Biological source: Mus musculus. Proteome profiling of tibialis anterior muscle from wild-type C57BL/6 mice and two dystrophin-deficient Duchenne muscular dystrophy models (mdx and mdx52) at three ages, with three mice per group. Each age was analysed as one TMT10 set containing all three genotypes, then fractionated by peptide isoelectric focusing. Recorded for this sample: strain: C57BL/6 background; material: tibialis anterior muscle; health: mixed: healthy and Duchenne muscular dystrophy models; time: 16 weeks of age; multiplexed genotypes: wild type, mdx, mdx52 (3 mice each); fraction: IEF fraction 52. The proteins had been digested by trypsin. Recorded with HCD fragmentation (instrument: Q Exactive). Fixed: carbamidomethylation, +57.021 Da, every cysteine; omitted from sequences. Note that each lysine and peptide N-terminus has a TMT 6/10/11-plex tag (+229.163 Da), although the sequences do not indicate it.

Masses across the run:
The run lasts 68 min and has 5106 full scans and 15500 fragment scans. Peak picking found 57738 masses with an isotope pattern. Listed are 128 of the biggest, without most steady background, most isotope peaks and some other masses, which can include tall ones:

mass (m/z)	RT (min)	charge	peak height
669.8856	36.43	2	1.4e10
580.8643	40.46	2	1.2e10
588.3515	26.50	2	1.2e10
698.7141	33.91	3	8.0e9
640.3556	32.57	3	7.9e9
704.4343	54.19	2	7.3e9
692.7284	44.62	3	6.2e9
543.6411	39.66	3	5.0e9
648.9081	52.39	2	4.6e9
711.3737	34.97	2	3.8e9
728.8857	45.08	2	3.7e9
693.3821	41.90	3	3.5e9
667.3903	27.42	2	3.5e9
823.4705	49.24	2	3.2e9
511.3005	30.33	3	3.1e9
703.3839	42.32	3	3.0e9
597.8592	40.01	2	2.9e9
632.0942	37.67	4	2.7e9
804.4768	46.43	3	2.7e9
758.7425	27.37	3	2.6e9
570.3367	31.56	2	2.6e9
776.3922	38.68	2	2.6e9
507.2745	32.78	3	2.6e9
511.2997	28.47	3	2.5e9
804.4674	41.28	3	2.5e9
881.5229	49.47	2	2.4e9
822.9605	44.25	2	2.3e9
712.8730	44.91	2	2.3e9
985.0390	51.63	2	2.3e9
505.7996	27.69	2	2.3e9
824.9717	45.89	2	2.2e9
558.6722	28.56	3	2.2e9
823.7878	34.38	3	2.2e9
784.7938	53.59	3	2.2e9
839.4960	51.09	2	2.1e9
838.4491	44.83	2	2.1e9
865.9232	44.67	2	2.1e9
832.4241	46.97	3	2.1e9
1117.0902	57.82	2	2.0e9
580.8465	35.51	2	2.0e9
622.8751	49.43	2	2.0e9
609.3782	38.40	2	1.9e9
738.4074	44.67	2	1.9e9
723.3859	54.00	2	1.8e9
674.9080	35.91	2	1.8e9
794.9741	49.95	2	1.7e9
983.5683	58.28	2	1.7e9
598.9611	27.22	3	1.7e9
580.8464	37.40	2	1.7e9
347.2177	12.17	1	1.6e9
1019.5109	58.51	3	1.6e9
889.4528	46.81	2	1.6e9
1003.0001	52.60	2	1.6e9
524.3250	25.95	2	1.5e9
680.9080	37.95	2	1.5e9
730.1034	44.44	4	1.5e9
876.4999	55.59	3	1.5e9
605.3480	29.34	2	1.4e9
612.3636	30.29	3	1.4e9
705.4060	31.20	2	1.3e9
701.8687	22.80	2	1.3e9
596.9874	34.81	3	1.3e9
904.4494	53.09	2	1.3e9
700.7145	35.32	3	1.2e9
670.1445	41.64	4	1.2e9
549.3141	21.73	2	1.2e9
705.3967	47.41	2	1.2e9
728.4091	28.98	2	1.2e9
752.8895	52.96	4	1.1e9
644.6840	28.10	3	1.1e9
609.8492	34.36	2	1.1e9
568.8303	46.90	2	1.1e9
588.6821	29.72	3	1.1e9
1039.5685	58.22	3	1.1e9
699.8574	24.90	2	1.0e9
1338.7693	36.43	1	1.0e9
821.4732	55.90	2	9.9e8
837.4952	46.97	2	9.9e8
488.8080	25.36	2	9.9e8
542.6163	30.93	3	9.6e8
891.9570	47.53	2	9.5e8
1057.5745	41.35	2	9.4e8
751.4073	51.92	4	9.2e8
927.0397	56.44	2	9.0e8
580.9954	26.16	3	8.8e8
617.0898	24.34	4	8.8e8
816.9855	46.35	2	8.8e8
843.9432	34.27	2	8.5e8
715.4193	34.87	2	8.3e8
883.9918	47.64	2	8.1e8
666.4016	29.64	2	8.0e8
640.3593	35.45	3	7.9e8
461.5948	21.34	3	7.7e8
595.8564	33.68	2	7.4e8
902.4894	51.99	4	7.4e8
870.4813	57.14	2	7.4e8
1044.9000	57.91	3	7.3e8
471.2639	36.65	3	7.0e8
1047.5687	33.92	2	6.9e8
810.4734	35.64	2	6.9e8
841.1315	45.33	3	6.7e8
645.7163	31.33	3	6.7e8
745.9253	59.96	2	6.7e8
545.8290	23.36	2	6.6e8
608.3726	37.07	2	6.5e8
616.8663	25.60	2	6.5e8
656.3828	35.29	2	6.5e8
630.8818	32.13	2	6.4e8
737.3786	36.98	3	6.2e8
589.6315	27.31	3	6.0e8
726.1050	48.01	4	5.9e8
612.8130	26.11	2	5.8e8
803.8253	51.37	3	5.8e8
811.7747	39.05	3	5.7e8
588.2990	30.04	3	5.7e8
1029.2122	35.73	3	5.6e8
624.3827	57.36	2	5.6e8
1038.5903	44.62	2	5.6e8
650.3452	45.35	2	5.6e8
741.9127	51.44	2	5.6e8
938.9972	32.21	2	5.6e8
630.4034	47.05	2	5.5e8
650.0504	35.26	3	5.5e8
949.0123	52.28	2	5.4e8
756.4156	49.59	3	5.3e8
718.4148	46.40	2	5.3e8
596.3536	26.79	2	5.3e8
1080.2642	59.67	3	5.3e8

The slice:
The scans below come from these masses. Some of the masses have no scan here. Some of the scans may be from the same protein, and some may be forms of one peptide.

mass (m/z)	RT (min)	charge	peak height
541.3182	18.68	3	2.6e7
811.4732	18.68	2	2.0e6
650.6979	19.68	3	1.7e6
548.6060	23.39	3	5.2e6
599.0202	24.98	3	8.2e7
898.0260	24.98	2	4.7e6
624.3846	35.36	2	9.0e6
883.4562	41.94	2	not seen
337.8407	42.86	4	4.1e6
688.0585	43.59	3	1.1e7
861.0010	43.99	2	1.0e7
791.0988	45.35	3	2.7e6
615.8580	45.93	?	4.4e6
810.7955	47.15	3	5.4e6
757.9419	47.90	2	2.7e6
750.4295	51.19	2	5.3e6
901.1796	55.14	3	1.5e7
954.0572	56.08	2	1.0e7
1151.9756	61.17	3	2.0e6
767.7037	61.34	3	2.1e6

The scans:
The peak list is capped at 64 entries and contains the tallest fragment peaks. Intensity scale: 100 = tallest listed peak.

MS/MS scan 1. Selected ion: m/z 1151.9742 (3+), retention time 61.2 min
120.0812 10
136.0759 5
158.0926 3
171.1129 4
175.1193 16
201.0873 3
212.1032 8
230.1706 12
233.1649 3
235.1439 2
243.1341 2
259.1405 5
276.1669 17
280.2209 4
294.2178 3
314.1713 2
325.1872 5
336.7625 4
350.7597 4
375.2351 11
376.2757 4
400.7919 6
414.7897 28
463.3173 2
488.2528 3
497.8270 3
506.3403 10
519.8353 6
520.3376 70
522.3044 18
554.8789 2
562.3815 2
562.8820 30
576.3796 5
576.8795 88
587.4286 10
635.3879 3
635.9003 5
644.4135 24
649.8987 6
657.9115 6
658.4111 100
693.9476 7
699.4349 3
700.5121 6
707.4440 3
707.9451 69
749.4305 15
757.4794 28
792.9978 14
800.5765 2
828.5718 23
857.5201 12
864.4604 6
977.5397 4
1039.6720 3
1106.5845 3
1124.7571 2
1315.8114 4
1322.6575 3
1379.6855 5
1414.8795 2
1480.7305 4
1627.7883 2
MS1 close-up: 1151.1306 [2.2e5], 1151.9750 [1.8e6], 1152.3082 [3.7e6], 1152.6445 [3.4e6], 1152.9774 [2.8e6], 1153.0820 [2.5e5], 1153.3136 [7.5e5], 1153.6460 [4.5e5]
Top candidate: KLQPNLYVVAELFTGSEELDNIFVTR - 0.99
From: Glycogen debranching enzyme (Agl, F8VPN4)
Ions assigned:
658.41 b7++
576.88 b6++
520.34 b5++
707.95 b8++
757.48 b9++
414.79 b3++
828.57 b3
522.30 y4
276.17 y2
175.12 y1
749.43 y6
793.00 b10++
230.17 cleaved tag
857.52 b11++
375.24 y3
120.08 immonium F
587.43 b1
212.10 internal-PN
700.51 b2
649.90 b7-NH3++
864.46 y7
1379.69 y12
136.08 immonium Y
259.14 y2-NH3
325.19 internal-PNL
350.76 b2++
977.54 y8
1480.73 y13
171.11 internal-VA
1315.81 b7
201.09 internal-AE
1106.58 y9
635.39 y5
294.22 b1++
158.09 y1-NH3
699.43 b8-NH3++
1039.67 b5
488.25 internal-PNLY
1322.66 y11
1414.88 b8
314.17 internal-AEL
800.58 a3
1627.79 y14
243.13 internal-EL
463.32 b4++

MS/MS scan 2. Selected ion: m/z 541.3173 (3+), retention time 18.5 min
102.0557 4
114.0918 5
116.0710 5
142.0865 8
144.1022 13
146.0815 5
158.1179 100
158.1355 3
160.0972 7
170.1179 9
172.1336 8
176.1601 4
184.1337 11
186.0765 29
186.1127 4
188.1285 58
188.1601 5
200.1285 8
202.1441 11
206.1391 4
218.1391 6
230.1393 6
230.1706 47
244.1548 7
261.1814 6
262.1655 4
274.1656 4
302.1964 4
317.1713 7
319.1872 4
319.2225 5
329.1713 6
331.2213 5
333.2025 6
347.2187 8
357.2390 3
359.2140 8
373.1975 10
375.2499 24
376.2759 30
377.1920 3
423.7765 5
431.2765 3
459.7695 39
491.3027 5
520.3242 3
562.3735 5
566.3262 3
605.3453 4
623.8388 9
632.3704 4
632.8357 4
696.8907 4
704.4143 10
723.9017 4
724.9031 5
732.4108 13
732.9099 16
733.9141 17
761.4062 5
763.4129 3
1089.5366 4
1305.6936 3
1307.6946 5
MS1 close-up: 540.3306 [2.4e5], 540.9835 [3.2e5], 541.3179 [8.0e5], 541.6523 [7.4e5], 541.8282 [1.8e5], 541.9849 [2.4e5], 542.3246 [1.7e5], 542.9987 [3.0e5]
Top candidate: EKSDVNDK - 0.99
From: Smoothelin-like protein 1 (Smtnl1, Q99LM3)
Ions assigned:
230.17 cleaved tag
459.77 b4++
376.28 y1
704.41 y4
623.84 b7++
359.21 b1
331.22 a1
491.30 y2
605.35 y3
632.37 y7++
102.06 immonium E
566.33 b6++

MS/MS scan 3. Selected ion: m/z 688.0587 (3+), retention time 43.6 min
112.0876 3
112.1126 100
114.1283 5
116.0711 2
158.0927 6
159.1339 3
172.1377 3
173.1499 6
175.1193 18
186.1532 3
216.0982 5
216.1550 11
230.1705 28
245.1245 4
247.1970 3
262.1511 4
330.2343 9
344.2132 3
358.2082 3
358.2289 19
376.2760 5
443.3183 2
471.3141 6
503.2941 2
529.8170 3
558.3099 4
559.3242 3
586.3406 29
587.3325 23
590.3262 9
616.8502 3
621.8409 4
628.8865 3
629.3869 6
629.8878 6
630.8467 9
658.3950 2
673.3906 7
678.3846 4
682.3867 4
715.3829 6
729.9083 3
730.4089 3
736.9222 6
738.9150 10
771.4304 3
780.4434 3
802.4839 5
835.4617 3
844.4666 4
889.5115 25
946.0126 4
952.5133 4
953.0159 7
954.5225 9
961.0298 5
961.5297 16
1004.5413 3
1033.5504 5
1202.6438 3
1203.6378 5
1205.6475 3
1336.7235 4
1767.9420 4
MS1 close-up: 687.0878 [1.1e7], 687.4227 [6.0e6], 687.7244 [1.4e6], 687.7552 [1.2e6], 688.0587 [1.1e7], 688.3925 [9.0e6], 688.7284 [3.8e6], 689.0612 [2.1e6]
Top candidate: QEVMISDLE[Methyl]ERLK - 0.15; QEVMISDLEE[Methyl]RLK - 0.15; another sequence or form - 0.70
The fragments leave the site open.
From: Myosin-10 (Myh10, Q61879), if the peptide is right
Ions assigned, taking the likeliest candidate:
586.34 b3
230.17 cleaved tag
358.23 b1
738.92 y10++
330.23 a1
673.39 y9++
376.28 y1
844.47 y12-NH3++
682.39 p-NH3+++
730.41 y10-NH3++
729.91 y10-H2O++
616.85 y8++
112.09 immonium R-NH3

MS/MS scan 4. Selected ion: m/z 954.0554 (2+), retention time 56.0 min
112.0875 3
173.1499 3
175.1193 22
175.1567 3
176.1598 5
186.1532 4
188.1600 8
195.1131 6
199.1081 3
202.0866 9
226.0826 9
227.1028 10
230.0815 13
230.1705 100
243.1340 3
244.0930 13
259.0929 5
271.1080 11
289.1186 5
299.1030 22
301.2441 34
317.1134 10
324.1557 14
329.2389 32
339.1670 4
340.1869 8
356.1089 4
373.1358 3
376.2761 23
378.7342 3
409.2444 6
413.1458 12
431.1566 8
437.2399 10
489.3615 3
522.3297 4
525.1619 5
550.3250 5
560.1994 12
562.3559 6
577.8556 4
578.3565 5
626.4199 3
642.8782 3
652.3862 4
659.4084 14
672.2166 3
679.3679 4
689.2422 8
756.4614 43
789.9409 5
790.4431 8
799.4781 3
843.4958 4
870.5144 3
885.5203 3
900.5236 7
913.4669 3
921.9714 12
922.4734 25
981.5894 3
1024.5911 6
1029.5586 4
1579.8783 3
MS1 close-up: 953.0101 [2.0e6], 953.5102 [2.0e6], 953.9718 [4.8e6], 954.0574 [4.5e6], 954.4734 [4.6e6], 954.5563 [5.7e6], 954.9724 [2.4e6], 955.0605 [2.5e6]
Top candidate: VPPELLEGSPPWK - 0.99
From: Microtubule-associated protein (Map4, A0A0G2JFH2)
Ions assigned:
230.17 cleaved tag
756.46 y4
301.24 a1
329.24 b1
376.28 y1
324.16 internal-PPE
659.41 y3
437.24 internal-PPEL
340.19 internal-PEL
790.44 y12++ iso1
900.52 y6
562.36 y2
550.33 internal-PPELL
789.94 y12++
1029.56 y7
843.50 y5
339.17 internal-GSPP
652.39 b4
679.37 internal-PPELLE

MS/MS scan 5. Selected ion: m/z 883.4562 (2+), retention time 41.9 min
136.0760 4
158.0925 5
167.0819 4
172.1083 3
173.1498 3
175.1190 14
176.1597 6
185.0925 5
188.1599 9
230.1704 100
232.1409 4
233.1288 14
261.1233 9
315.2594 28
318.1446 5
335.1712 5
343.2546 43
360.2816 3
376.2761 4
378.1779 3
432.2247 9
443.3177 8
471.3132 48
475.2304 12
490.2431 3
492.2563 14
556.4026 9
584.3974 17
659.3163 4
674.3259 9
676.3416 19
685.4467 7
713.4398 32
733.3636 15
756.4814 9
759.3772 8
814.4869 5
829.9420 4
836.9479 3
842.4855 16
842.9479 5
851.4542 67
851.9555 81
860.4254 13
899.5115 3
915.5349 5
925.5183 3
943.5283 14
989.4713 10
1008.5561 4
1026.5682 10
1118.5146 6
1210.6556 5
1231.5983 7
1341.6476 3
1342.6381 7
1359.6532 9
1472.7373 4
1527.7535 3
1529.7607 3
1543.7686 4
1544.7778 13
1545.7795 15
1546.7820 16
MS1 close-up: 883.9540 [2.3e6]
Top candidate: LQLEETM[Oxidation]PSPYGR - 0.99
From: DNA topoisomerase 2-beta (Top2b, Q64511)
Ions assigned:
230.17 cleaved tag
851.96 p-CH4SO++ iso1
851.45 p-CH4SO++
471.31 b2
343.25 b1
713.44 b4
315.26 a1
676.34 y6
584.40 b3
842.49 b5
492.26 y4
175.12 y1
943.53 b6
860.43 y8-CH4SO
475.23 y4-NH3
989.47 y9-CH4SO
1026.57 b7-CH4SO
1359.65 y12-CH4SO
556.40 a3
443.32 a2
759.38 y7-CH4SO
1231.60 y11-CH4SO
685.45 a4
1118.51 y10-CH4SO
158.09 y1-NH3
318.14 internal-PYG
814.49 a5
915.53 a6
1210.66 b9-CH4SO
659.32 y6-NH3
136.08 immonium Y
232.14 y2
925.52 b6-H2O
378.18 y3-NH3

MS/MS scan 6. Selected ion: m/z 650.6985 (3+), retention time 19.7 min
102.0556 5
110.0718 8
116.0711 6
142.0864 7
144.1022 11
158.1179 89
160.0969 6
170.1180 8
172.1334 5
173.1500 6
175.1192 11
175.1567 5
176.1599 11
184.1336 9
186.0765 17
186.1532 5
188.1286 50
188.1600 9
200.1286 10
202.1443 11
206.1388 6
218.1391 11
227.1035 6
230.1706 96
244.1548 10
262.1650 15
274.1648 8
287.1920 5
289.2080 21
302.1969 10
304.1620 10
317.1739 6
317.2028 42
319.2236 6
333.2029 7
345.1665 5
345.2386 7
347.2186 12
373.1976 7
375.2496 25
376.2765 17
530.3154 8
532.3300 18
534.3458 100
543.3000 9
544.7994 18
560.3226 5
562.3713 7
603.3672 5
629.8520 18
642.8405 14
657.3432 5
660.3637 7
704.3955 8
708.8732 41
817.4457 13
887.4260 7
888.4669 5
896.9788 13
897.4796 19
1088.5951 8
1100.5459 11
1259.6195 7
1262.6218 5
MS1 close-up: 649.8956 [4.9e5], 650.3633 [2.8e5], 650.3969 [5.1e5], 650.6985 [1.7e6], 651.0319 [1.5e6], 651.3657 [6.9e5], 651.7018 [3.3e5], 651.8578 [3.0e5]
Top candidate: SPENTEGKDGTK - 0.99
From: High mobility group nucleosome-binding domain-containing protein 3 (Hmgn3, Q9DCB1)
Ions assigned:
534.35 y3
230.17 cleaved tag
317.20 b1
708.87 b9++
289.21 a1
532.33 y6++
376.28 y1
642.84 b8-NH3++
817.45 y11++
543.30 b3
530.32 internal-GKD
704.40 y9++
887.43 b6
102.06 immonium E
657.34 b4

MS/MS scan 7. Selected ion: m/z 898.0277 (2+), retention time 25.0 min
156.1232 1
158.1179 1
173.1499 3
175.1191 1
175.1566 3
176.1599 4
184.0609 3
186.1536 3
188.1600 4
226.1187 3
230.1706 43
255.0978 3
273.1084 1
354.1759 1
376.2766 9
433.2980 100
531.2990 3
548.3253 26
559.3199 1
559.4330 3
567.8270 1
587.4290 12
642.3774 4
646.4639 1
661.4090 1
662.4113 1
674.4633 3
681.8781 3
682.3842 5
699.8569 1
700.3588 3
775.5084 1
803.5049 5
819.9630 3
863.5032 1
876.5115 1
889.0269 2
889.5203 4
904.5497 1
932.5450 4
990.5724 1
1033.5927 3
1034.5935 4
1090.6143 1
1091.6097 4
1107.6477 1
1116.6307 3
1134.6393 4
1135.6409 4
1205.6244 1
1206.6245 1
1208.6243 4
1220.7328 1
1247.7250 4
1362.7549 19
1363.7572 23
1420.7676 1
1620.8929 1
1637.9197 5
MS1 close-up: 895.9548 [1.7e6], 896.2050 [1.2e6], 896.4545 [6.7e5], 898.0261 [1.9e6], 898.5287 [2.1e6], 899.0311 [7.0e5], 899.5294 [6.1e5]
Top candidate: KSEETTIDGK - 0.99
From: Triadin (Trdn, E9Q9K5)
Ions assigned:
433.30 y2
230.17 cleaved tag
548.33 y3
1363.76 b8 iso1
1362.75 b8
587.43 b1
376.28 y1
803.50 b3
682.38 b8++ iso1
1135.64 b6 iso1
1134.64 b6
889.52 p-NH3++
1247.73 b7
1208.62 y9
1034.59 b5 iso1
932.55 b4
1033.59 b5
559.43 a1
674.46 b2
681.88 b8++
1116.63 b6-H2O
531.30 y3-NH3
889.03 p-H2O++
775.51 a3
567.83 b6++
863.50 y6
646.46 a2
904.55 a4
661.41 y4

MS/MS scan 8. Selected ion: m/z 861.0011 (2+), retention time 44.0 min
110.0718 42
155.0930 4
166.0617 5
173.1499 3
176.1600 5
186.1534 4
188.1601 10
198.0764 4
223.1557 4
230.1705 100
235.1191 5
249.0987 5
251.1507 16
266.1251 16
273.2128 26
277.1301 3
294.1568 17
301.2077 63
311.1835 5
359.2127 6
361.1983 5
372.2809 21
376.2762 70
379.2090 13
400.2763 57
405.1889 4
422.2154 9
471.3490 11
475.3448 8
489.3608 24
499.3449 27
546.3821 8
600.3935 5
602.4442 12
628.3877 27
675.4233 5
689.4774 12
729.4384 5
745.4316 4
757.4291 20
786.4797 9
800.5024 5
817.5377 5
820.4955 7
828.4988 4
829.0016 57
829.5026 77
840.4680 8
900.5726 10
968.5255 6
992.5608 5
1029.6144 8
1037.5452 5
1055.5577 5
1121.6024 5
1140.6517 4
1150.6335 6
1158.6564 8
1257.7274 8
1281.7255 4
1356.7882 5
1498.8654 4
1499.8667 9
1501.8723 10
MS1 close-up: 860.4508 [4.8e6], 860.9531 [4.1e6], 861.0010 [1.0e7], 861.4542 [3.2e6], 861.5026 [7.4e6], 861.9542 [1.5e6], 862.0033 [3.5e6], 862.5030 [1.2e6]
Top candidate: AVVEEM[Oxidation]QSLLK - 0.99
From: Transducin beta-like protein 2 (Tbl2, Q9R099)
Ions assigned:
230.17 cleaved tag
829.50 p-CH4SO++ iso1
376.28 y1
301.21 b1
829.00 p-CH4SO++
400.28 b2
628.39 b4
499.34 b3
273.21 a1
489.36 y2
372.28 a2
757.43 b5
689.48 y4
602.44 y3
471.35 a3
900.57 y6-CH4SO
1029.61 y7-CH4SO
840.47 b6-CH4SO
1257.73 y9-CH4SO
1158.66 y8-CH4SO
968.53 b7-CH4SO
729.44 a5
600.39 a4
817.54 y5
1356.79 y10-CH4SO
1055.56 b8-CH4SO
800.50 y5-NH3
1281.73 b10-CH4SO

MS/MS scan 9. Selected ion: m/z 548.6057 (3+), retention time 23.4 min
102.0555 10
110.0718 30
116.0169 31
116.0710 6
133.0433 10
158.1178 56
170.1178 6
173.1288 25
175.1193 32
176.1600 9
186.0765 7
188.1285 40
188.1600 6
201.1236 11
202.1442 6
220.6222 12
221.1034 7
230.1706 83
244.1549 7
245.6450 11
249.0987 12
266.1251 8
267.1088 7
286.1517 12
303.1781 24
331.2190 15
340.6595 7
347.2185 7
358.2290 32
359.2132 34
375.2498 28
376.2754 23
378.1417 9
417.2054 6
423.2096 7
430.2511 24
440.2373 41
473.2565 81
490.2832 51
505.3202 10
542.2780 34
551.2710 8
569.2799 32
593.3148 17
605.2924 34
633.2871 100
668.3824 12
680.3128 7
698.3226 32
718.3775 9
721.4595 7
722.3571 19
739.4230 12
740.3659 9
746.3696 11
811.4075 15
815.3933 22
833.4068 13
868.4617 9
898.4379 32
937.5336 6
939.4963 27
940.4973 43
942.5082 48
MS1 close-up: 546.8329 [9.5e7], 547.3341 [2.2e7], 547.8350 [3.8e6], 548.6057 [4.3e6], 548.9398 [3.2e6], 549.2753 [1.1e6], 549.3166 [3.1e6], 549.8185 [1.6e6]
Top candidate: QDCISLEEHQR - 0.99
From: E3 ubiquitin-protein ligase DTX3L (Dtx3l, Q3UIR3)
Ions assigned:
633.29 b3
230.17 cleaved tag
473.26 b2
440.24 y3
605.29 a3
175.12 y1
898.44 y7
698.32 y5
358.23 b1
569.28 y4
110.07 immonium H
173.13 internal-IS-CO
303.18 y2
815.39 b5-H2O
811.41 y6
833.41 b5
249.10 internal-EH-H2O
286.15 y2-NH3
220.62 y3++
746.37 b4
201.12 internal-IS
133.04 immonium C(cam)
102.06 immonium E
718.38 a4
266.13 internal-HQ
551.27 y4-H2O
423.21 y3-NH3
267.11 internal-EH
340.66 y5-H2O++
680.31 y5-H2O

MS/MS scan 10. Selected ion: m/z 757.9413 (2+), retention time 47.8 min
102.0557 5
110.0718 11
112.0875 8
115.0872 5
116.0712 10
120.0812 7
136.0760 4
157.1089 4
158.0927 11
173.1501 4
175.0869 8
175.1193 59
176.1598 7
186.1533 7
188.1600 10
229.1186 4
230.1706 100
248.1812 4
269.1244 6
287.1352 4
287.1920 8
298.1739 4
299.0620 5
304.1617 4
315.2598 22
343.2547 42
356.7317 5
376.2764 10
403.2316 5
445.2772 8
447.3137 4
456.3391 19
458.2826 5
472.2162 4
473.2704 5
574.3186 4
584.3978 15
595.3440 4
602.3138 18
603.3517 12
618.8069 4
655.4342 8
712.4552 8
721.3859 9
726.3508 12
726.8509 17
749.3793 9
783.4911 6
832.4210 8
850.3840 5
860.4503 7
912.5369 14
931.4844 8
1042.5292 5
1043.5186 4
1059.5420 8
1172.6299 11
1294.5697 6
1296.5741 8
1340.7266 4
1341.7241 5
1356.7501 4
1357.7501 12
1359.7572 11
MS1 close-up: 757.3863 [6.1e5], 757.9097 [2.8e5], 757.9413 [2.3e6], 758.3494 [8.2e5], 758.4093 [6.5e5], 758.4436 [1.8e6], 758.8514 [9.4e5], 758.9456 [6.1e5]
Top candidate: LLQAGAELSVER - 0.99
From: Dymeclin (Dym, Q8CHY3)
Ions assigned:
230.17 cleaved tag
175.12 y1
343.25 b1
315.26 a1
456.34 b2
584.40 b3
912.54 b7
603.35 y5
1172.63 y11
158.09 y1-NH3
712.46 b5
655.43 b4
112.09 immonium R-NH3
1059.54 y10
931.48 y9
860.45 y8
783.49 b6
102.06 immonium E
403.23 y3
157.11 y1-H2O
287.14 y2-NH3
304.16 y2
229.12 internal-VE

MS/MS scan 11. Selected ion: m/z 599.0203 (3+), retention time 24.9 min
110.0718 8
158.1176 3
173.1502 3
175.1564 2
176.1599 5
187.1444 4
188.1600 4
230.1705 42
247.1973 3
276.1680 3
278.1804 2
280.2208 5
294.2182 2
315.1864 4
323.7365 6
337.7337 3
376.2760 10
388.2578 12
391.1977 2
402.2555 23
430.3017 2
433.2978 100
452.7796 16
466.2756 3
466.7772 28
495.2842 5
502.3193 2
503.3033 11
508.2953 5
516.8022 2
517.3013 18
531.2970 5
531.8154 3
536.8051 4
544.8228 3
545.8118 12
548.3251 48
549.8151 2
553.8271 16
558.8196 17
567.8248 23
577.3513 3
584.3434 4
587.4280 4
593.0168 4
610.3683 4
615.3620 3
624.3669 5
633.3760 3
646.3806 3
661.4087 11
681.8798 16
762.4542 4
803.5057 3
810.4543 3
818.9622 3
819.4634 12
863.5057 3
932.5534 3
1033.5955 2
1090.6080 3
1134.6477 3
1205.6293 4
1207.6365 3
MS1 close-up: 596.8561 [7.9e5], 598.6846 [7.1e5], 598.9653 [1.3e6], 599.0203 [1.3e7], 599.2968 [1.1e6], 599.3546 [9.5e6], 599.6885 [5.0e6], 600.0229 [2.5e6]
Same neutral mass as scan 7, at another charge and at about the same time. Shared peaks include that scan's b6, b6++, b8++, y1, y2, y3, y4 and y6.
Top candidate: KSEETTIDGK - 0.99
From: Triadin (Trdn, E9Q9K5)
Ions assigned:
433.30 y2
548.33 y3
230.17 cleaved tag
466.78 b4++
567.82 b6++
402.26 b3++
517.30 b5++
558.82 b6-H2O++
681.88 b8++
661.41 y4
376.28 y1
624.37 b7++
531.30 y3-NH3
508.30 b5-H2O++
593.02 p-H2O+++
762.45 y5
587.43 b1
932.55 b4
337.73 b2++
863.51 y6
1134.65 b6
803.51 b3
615.36 b7-H2O++
1033.60 b5
294.22 b1++

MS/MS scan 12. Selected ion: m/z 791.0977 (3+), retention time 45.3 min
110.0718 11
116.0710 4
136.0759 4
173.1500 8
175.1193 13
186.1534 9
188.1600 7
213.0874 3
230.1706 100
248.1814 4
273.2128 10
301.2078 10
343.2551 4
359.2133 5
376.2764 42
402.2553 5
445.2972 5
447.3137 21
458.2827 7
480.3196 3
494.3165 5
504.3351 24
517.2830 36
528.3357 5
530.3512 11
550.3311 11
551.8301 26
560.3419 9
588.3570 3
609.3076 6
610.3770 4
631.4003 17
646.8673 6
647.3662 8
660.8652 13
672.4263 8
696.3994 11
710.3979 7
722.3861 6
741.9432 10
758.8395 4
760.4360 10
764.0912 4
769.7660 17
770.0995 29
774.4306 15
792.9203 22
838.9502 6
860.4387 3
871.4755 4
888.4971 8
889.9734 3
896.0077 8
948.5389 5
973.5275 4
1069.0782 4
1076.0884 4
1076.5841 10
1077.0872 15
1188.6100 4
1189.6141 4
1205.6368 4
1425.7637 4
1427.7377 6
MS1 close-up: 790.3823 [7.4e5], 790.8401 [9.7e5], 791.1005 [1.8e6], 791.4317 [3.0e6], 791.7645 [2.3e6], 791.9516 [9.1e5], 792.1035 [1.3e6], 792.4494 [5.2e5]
Top candidate: ATDLKDW[Dioxidation]VQETM[Oxidation]AK - 0.90
From: Haptoglobin (Hp, Q61646)
Ions assigned:
230.17 cleaved tag
376.28 y1
517.28 b3
770.10 p-CH4SO+++ iso1
551.83 b6++
447.31 y2
769.77 p-CH4SO+++
631.40 y4-CH4SO
774.43 b9++
660.87 b7++
530.35 y3-CH4SO
301.21 b1
273.21 a1
888.50 y6-CH4SO
710.40 b8++
838.95 b10++
402.26 b2
494.32 b5++
1205.64 y8-CH4SO

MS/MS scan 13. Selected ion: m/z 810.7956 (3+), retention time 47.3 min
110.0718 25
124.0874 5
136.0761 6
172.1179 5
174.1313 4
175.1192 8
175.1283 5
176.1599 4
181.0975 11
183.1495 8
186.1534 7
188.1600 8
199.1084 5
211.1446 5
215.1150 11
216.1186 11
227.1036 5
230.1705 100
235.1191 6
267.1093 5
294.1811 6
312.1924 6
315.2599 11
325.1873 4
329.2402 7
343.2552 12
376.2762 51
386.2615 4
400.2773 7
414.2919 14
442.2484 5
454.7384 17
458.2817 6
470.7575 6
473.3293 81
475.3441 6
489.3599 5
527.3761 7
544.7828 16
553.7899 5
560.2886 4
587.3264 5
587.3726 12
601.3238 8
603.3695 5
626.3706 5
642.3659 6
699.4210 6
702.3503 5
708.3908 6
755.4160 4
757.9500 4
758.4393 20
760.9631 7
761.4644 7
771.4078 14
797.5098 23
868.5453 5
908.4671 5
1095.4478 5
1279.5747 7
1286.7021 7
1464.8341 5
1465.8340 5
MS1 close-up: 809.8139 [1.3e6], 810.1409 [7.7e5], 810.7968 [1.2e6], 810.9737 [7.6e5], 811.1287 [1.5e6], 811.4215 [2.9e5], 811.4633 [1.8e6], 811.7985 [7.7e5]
Top candidate: VAP[Oxidation]EEHPTLLTEAPLNPK - 0.65; another sequence or form - 0.35
From: Actin, alpha skeletal muscle (Acta1, P68134) (or a close relative), if the peptide is right
Ions assigned:
230.17 cleaved tag
473.33 y2
376.28 y1
110.07 immonium H
797.51 y5
454.74 b6++
544.78 b8-H2O++
771.41 b5
587.37 y3
181.10 internal-PT-H2O
601.32 b9-H2O++
183.15 internal-PL-CO
400.28 b2
329.24 b1
708.39 b11-H2O++
312.19 internal-PTL
294.18 internal-PTL-H2O
235.12 internal-HP
642.37 b4
199.11 internal-PT
868.55 y6
908.47 b6
553.79 b8++
211.14 internal-PL
267.11 internal-EH
325.19 internal-PLN

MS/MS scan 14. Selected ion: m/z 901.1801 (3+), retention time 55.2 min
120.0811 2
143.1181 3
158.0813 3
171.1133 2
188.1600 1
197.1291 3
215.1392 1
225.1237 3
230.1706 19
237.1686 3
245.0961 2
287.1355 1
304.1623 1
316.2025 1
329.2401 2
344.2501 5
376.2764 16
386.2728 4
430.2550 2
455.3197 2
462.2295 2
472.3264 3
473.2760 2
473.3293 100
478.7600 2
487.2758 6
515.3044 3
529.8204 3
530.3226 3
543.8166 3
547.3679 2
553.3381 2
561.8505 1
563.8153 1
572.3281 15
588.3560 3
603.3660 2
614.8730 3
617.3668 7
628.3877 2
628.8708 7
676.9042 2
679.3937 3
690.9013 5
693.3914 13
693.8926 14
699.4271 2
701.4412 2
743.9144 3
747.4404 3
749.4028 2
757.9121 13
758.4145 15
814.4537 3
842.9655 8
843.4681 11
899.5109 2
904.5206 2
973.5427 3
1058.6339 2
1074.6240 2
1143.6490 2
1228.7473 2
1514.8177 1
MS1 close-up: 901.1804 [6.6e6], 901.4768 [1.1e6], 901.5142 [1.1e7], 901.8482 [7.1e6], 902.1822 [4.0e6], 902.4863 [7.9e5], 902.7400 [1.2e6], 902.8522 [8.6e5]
Top candidate: DIAERIAQVCLEEKN[Deamidated]PK - 0.30; GEGALVSQKAQVGMVEADPK - 0.30; another sequence or form - 0.40
From: Protein furry homolog (Fry, E9Q8I9), if the peptide is right
Ions assigned, taking the likeliest candidate:
473.33 y2
230.17 cleaved tag
376.28 y1
843.47 y10-H2O++
237.17 y2++
588.36 y3
455.32 y2-H2O

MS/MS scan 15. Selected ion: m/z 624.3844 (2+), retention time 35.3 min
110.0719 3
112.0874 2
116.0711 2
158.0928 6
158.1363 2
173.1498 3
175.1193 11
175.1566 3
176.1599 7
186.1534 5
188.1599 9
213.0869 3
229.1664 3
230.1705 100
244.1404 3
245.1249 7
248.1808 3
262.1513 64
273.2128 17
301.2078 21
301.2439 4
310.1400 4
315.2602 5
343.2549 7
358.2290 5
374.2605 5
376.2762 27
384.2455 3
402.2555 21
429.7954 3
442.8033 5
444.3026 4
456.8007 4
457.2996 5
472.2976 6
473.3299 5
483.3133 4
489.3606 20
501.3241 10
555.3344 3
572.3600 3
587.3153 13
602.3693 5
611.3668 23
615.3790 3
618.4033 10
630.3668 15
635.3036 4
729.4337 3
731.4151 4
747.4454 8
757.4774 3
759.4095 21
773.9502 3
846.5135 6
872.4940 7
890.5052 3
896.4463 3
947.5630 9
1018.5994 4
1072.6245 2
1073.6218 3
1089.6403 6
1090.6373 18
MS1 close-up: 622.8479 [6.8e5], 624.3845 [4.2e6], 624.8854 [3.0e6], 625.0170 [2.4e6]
Top candidate: ATVEELK - 0.99
From: Luc7-like protein 3 (Luc7l3, Q5SUF2)
Ions assigned:
230.17 cleaved tag
376.28 y1
759.41 b5
301.21 b1
402.26 b2
489.36 y2
273.21 a1
630.37 b4
618.40 y3
501.32 b3
947.56 y6
747.45 y4
872.49 b6
846.51 y5
473.33 a3
602.37 a4
374.26 a2
731.42 a5
483.31 b3-H2O
384.25 b2-H2O
615.38 p-H2O++
729.43 y4-H2O

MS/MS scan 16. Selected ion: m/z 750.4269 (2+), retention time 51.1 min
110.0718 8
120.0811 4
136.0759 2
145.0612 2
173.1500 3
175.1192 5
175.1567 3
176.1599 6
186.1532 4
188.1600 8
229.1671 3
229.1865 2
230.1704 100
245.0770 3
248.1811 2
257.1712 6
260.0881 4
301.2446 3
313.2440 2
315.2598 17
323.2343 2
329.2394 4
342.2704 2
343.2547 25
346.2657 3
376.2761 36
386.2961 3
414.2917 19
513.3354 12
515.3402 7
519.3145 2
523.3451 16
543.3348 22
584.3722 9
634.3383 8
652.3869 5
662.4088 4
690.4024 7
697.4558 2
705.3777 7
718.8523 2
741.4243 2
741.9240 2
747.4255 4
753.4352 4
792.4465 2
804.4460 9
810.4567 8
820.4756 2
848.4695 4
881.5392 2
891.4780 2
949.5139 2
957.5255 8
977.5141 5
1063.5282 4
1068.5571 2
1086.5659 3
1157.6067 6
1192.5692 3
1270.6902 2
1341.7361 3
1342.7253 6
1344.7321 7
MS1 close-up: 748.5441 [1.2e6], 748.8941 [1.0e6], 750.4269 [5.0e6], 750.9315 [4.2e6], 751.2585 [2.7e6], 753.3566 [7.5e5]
Top candidate: LAEFGTEFK - 0.90
From: Bis(monoacylglycero)phosphate synthase CLN5 (Cln5, Q3UMW8)
Ions assigned:
230.17 cleaved tag
376.28 y1
343.25 b1
543.33 b3
414.29 b2
315.26 a1
523.35 y2
810.46 y5
957.53 y6
515.34 a3
690.40 b4
1157.61 y8
652.39 y3
977.51 b7
753.44 y4
120.08 immonium F
747.43 b5
848.47 b6
662.41 a4
386.30 a2
1086.57 y7
820.48 a6
741.92 p-NH3++
949.51 a7
1068.56 y7-H2O
792.45 y5-H2O
741.42 p-H2O++

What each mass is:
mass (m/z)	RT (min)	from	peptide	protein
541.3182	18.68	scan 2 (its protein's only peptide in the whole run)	EKSDVNDK	Smtnl1 (rests on one peptide)
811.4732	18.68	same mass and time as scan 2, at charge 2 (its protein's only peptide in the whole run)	EKSDVNDK	Smtnl1 (rests on one peptide)
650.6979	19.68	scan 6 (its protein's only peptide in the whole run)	SPENTEGKDGTK	Hmgn3 (rests on one peptide)
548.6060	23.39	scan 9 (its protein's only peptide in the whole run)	QDCISLEEHQR	Dtx3l (rests on one peptide)
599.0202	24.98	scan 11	KSEETTIDGK	Trdn
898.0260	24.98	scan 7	KSEETTIDGK	Trdn
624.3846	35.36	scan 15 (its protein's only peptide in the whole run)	ATVEELK	Luc7l3 (rests on one peptide)
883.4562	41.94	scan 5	LQLEETM[Oxidation]PSPYGR	Top2b
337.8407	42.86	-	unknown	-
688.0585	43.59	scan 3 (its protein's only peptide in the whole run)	QEVMISDLE[Methyl]ERLK (only a guess)	Myh10, if the peptide is right (rests on one peptide)
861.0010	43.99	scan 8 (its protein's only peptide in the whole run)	AVVEEM[Oxidation]QSLLK	Tbl2 (rests on one peptide)
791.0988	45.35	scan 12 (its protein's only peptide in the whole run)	ATDLKDW[Dioxidation]VQETM[Oxidation]AK	Hp (rests on one peptide)
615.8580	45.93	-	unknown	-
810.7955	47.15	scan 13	VAP[Oxidation]EEHPTLLTEAPLNPK (uncertain)	Acta1 (or a close relative), if the peptide is right
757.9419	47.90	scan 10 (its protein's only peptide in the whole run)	LLQAGAELSVER	Dym (rests on one peptide)
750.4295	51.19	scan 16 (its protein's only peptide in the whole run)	LAEFGTEFK	Cln5 (rests on one peptide)
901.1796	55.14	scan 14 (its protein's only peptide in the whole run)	DIAERIAQVCLEEKN[Deamidated]PK (only a guess)	Fry, if the peptide is right (rests on one peptide)
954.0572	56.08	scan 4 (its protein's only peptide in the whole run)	VPPELLEGSPPWK	Map4 (rests on one peptide)
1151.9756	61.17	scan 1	KLQPNLYVVAELFTGSEELDNIFVTR	Agl
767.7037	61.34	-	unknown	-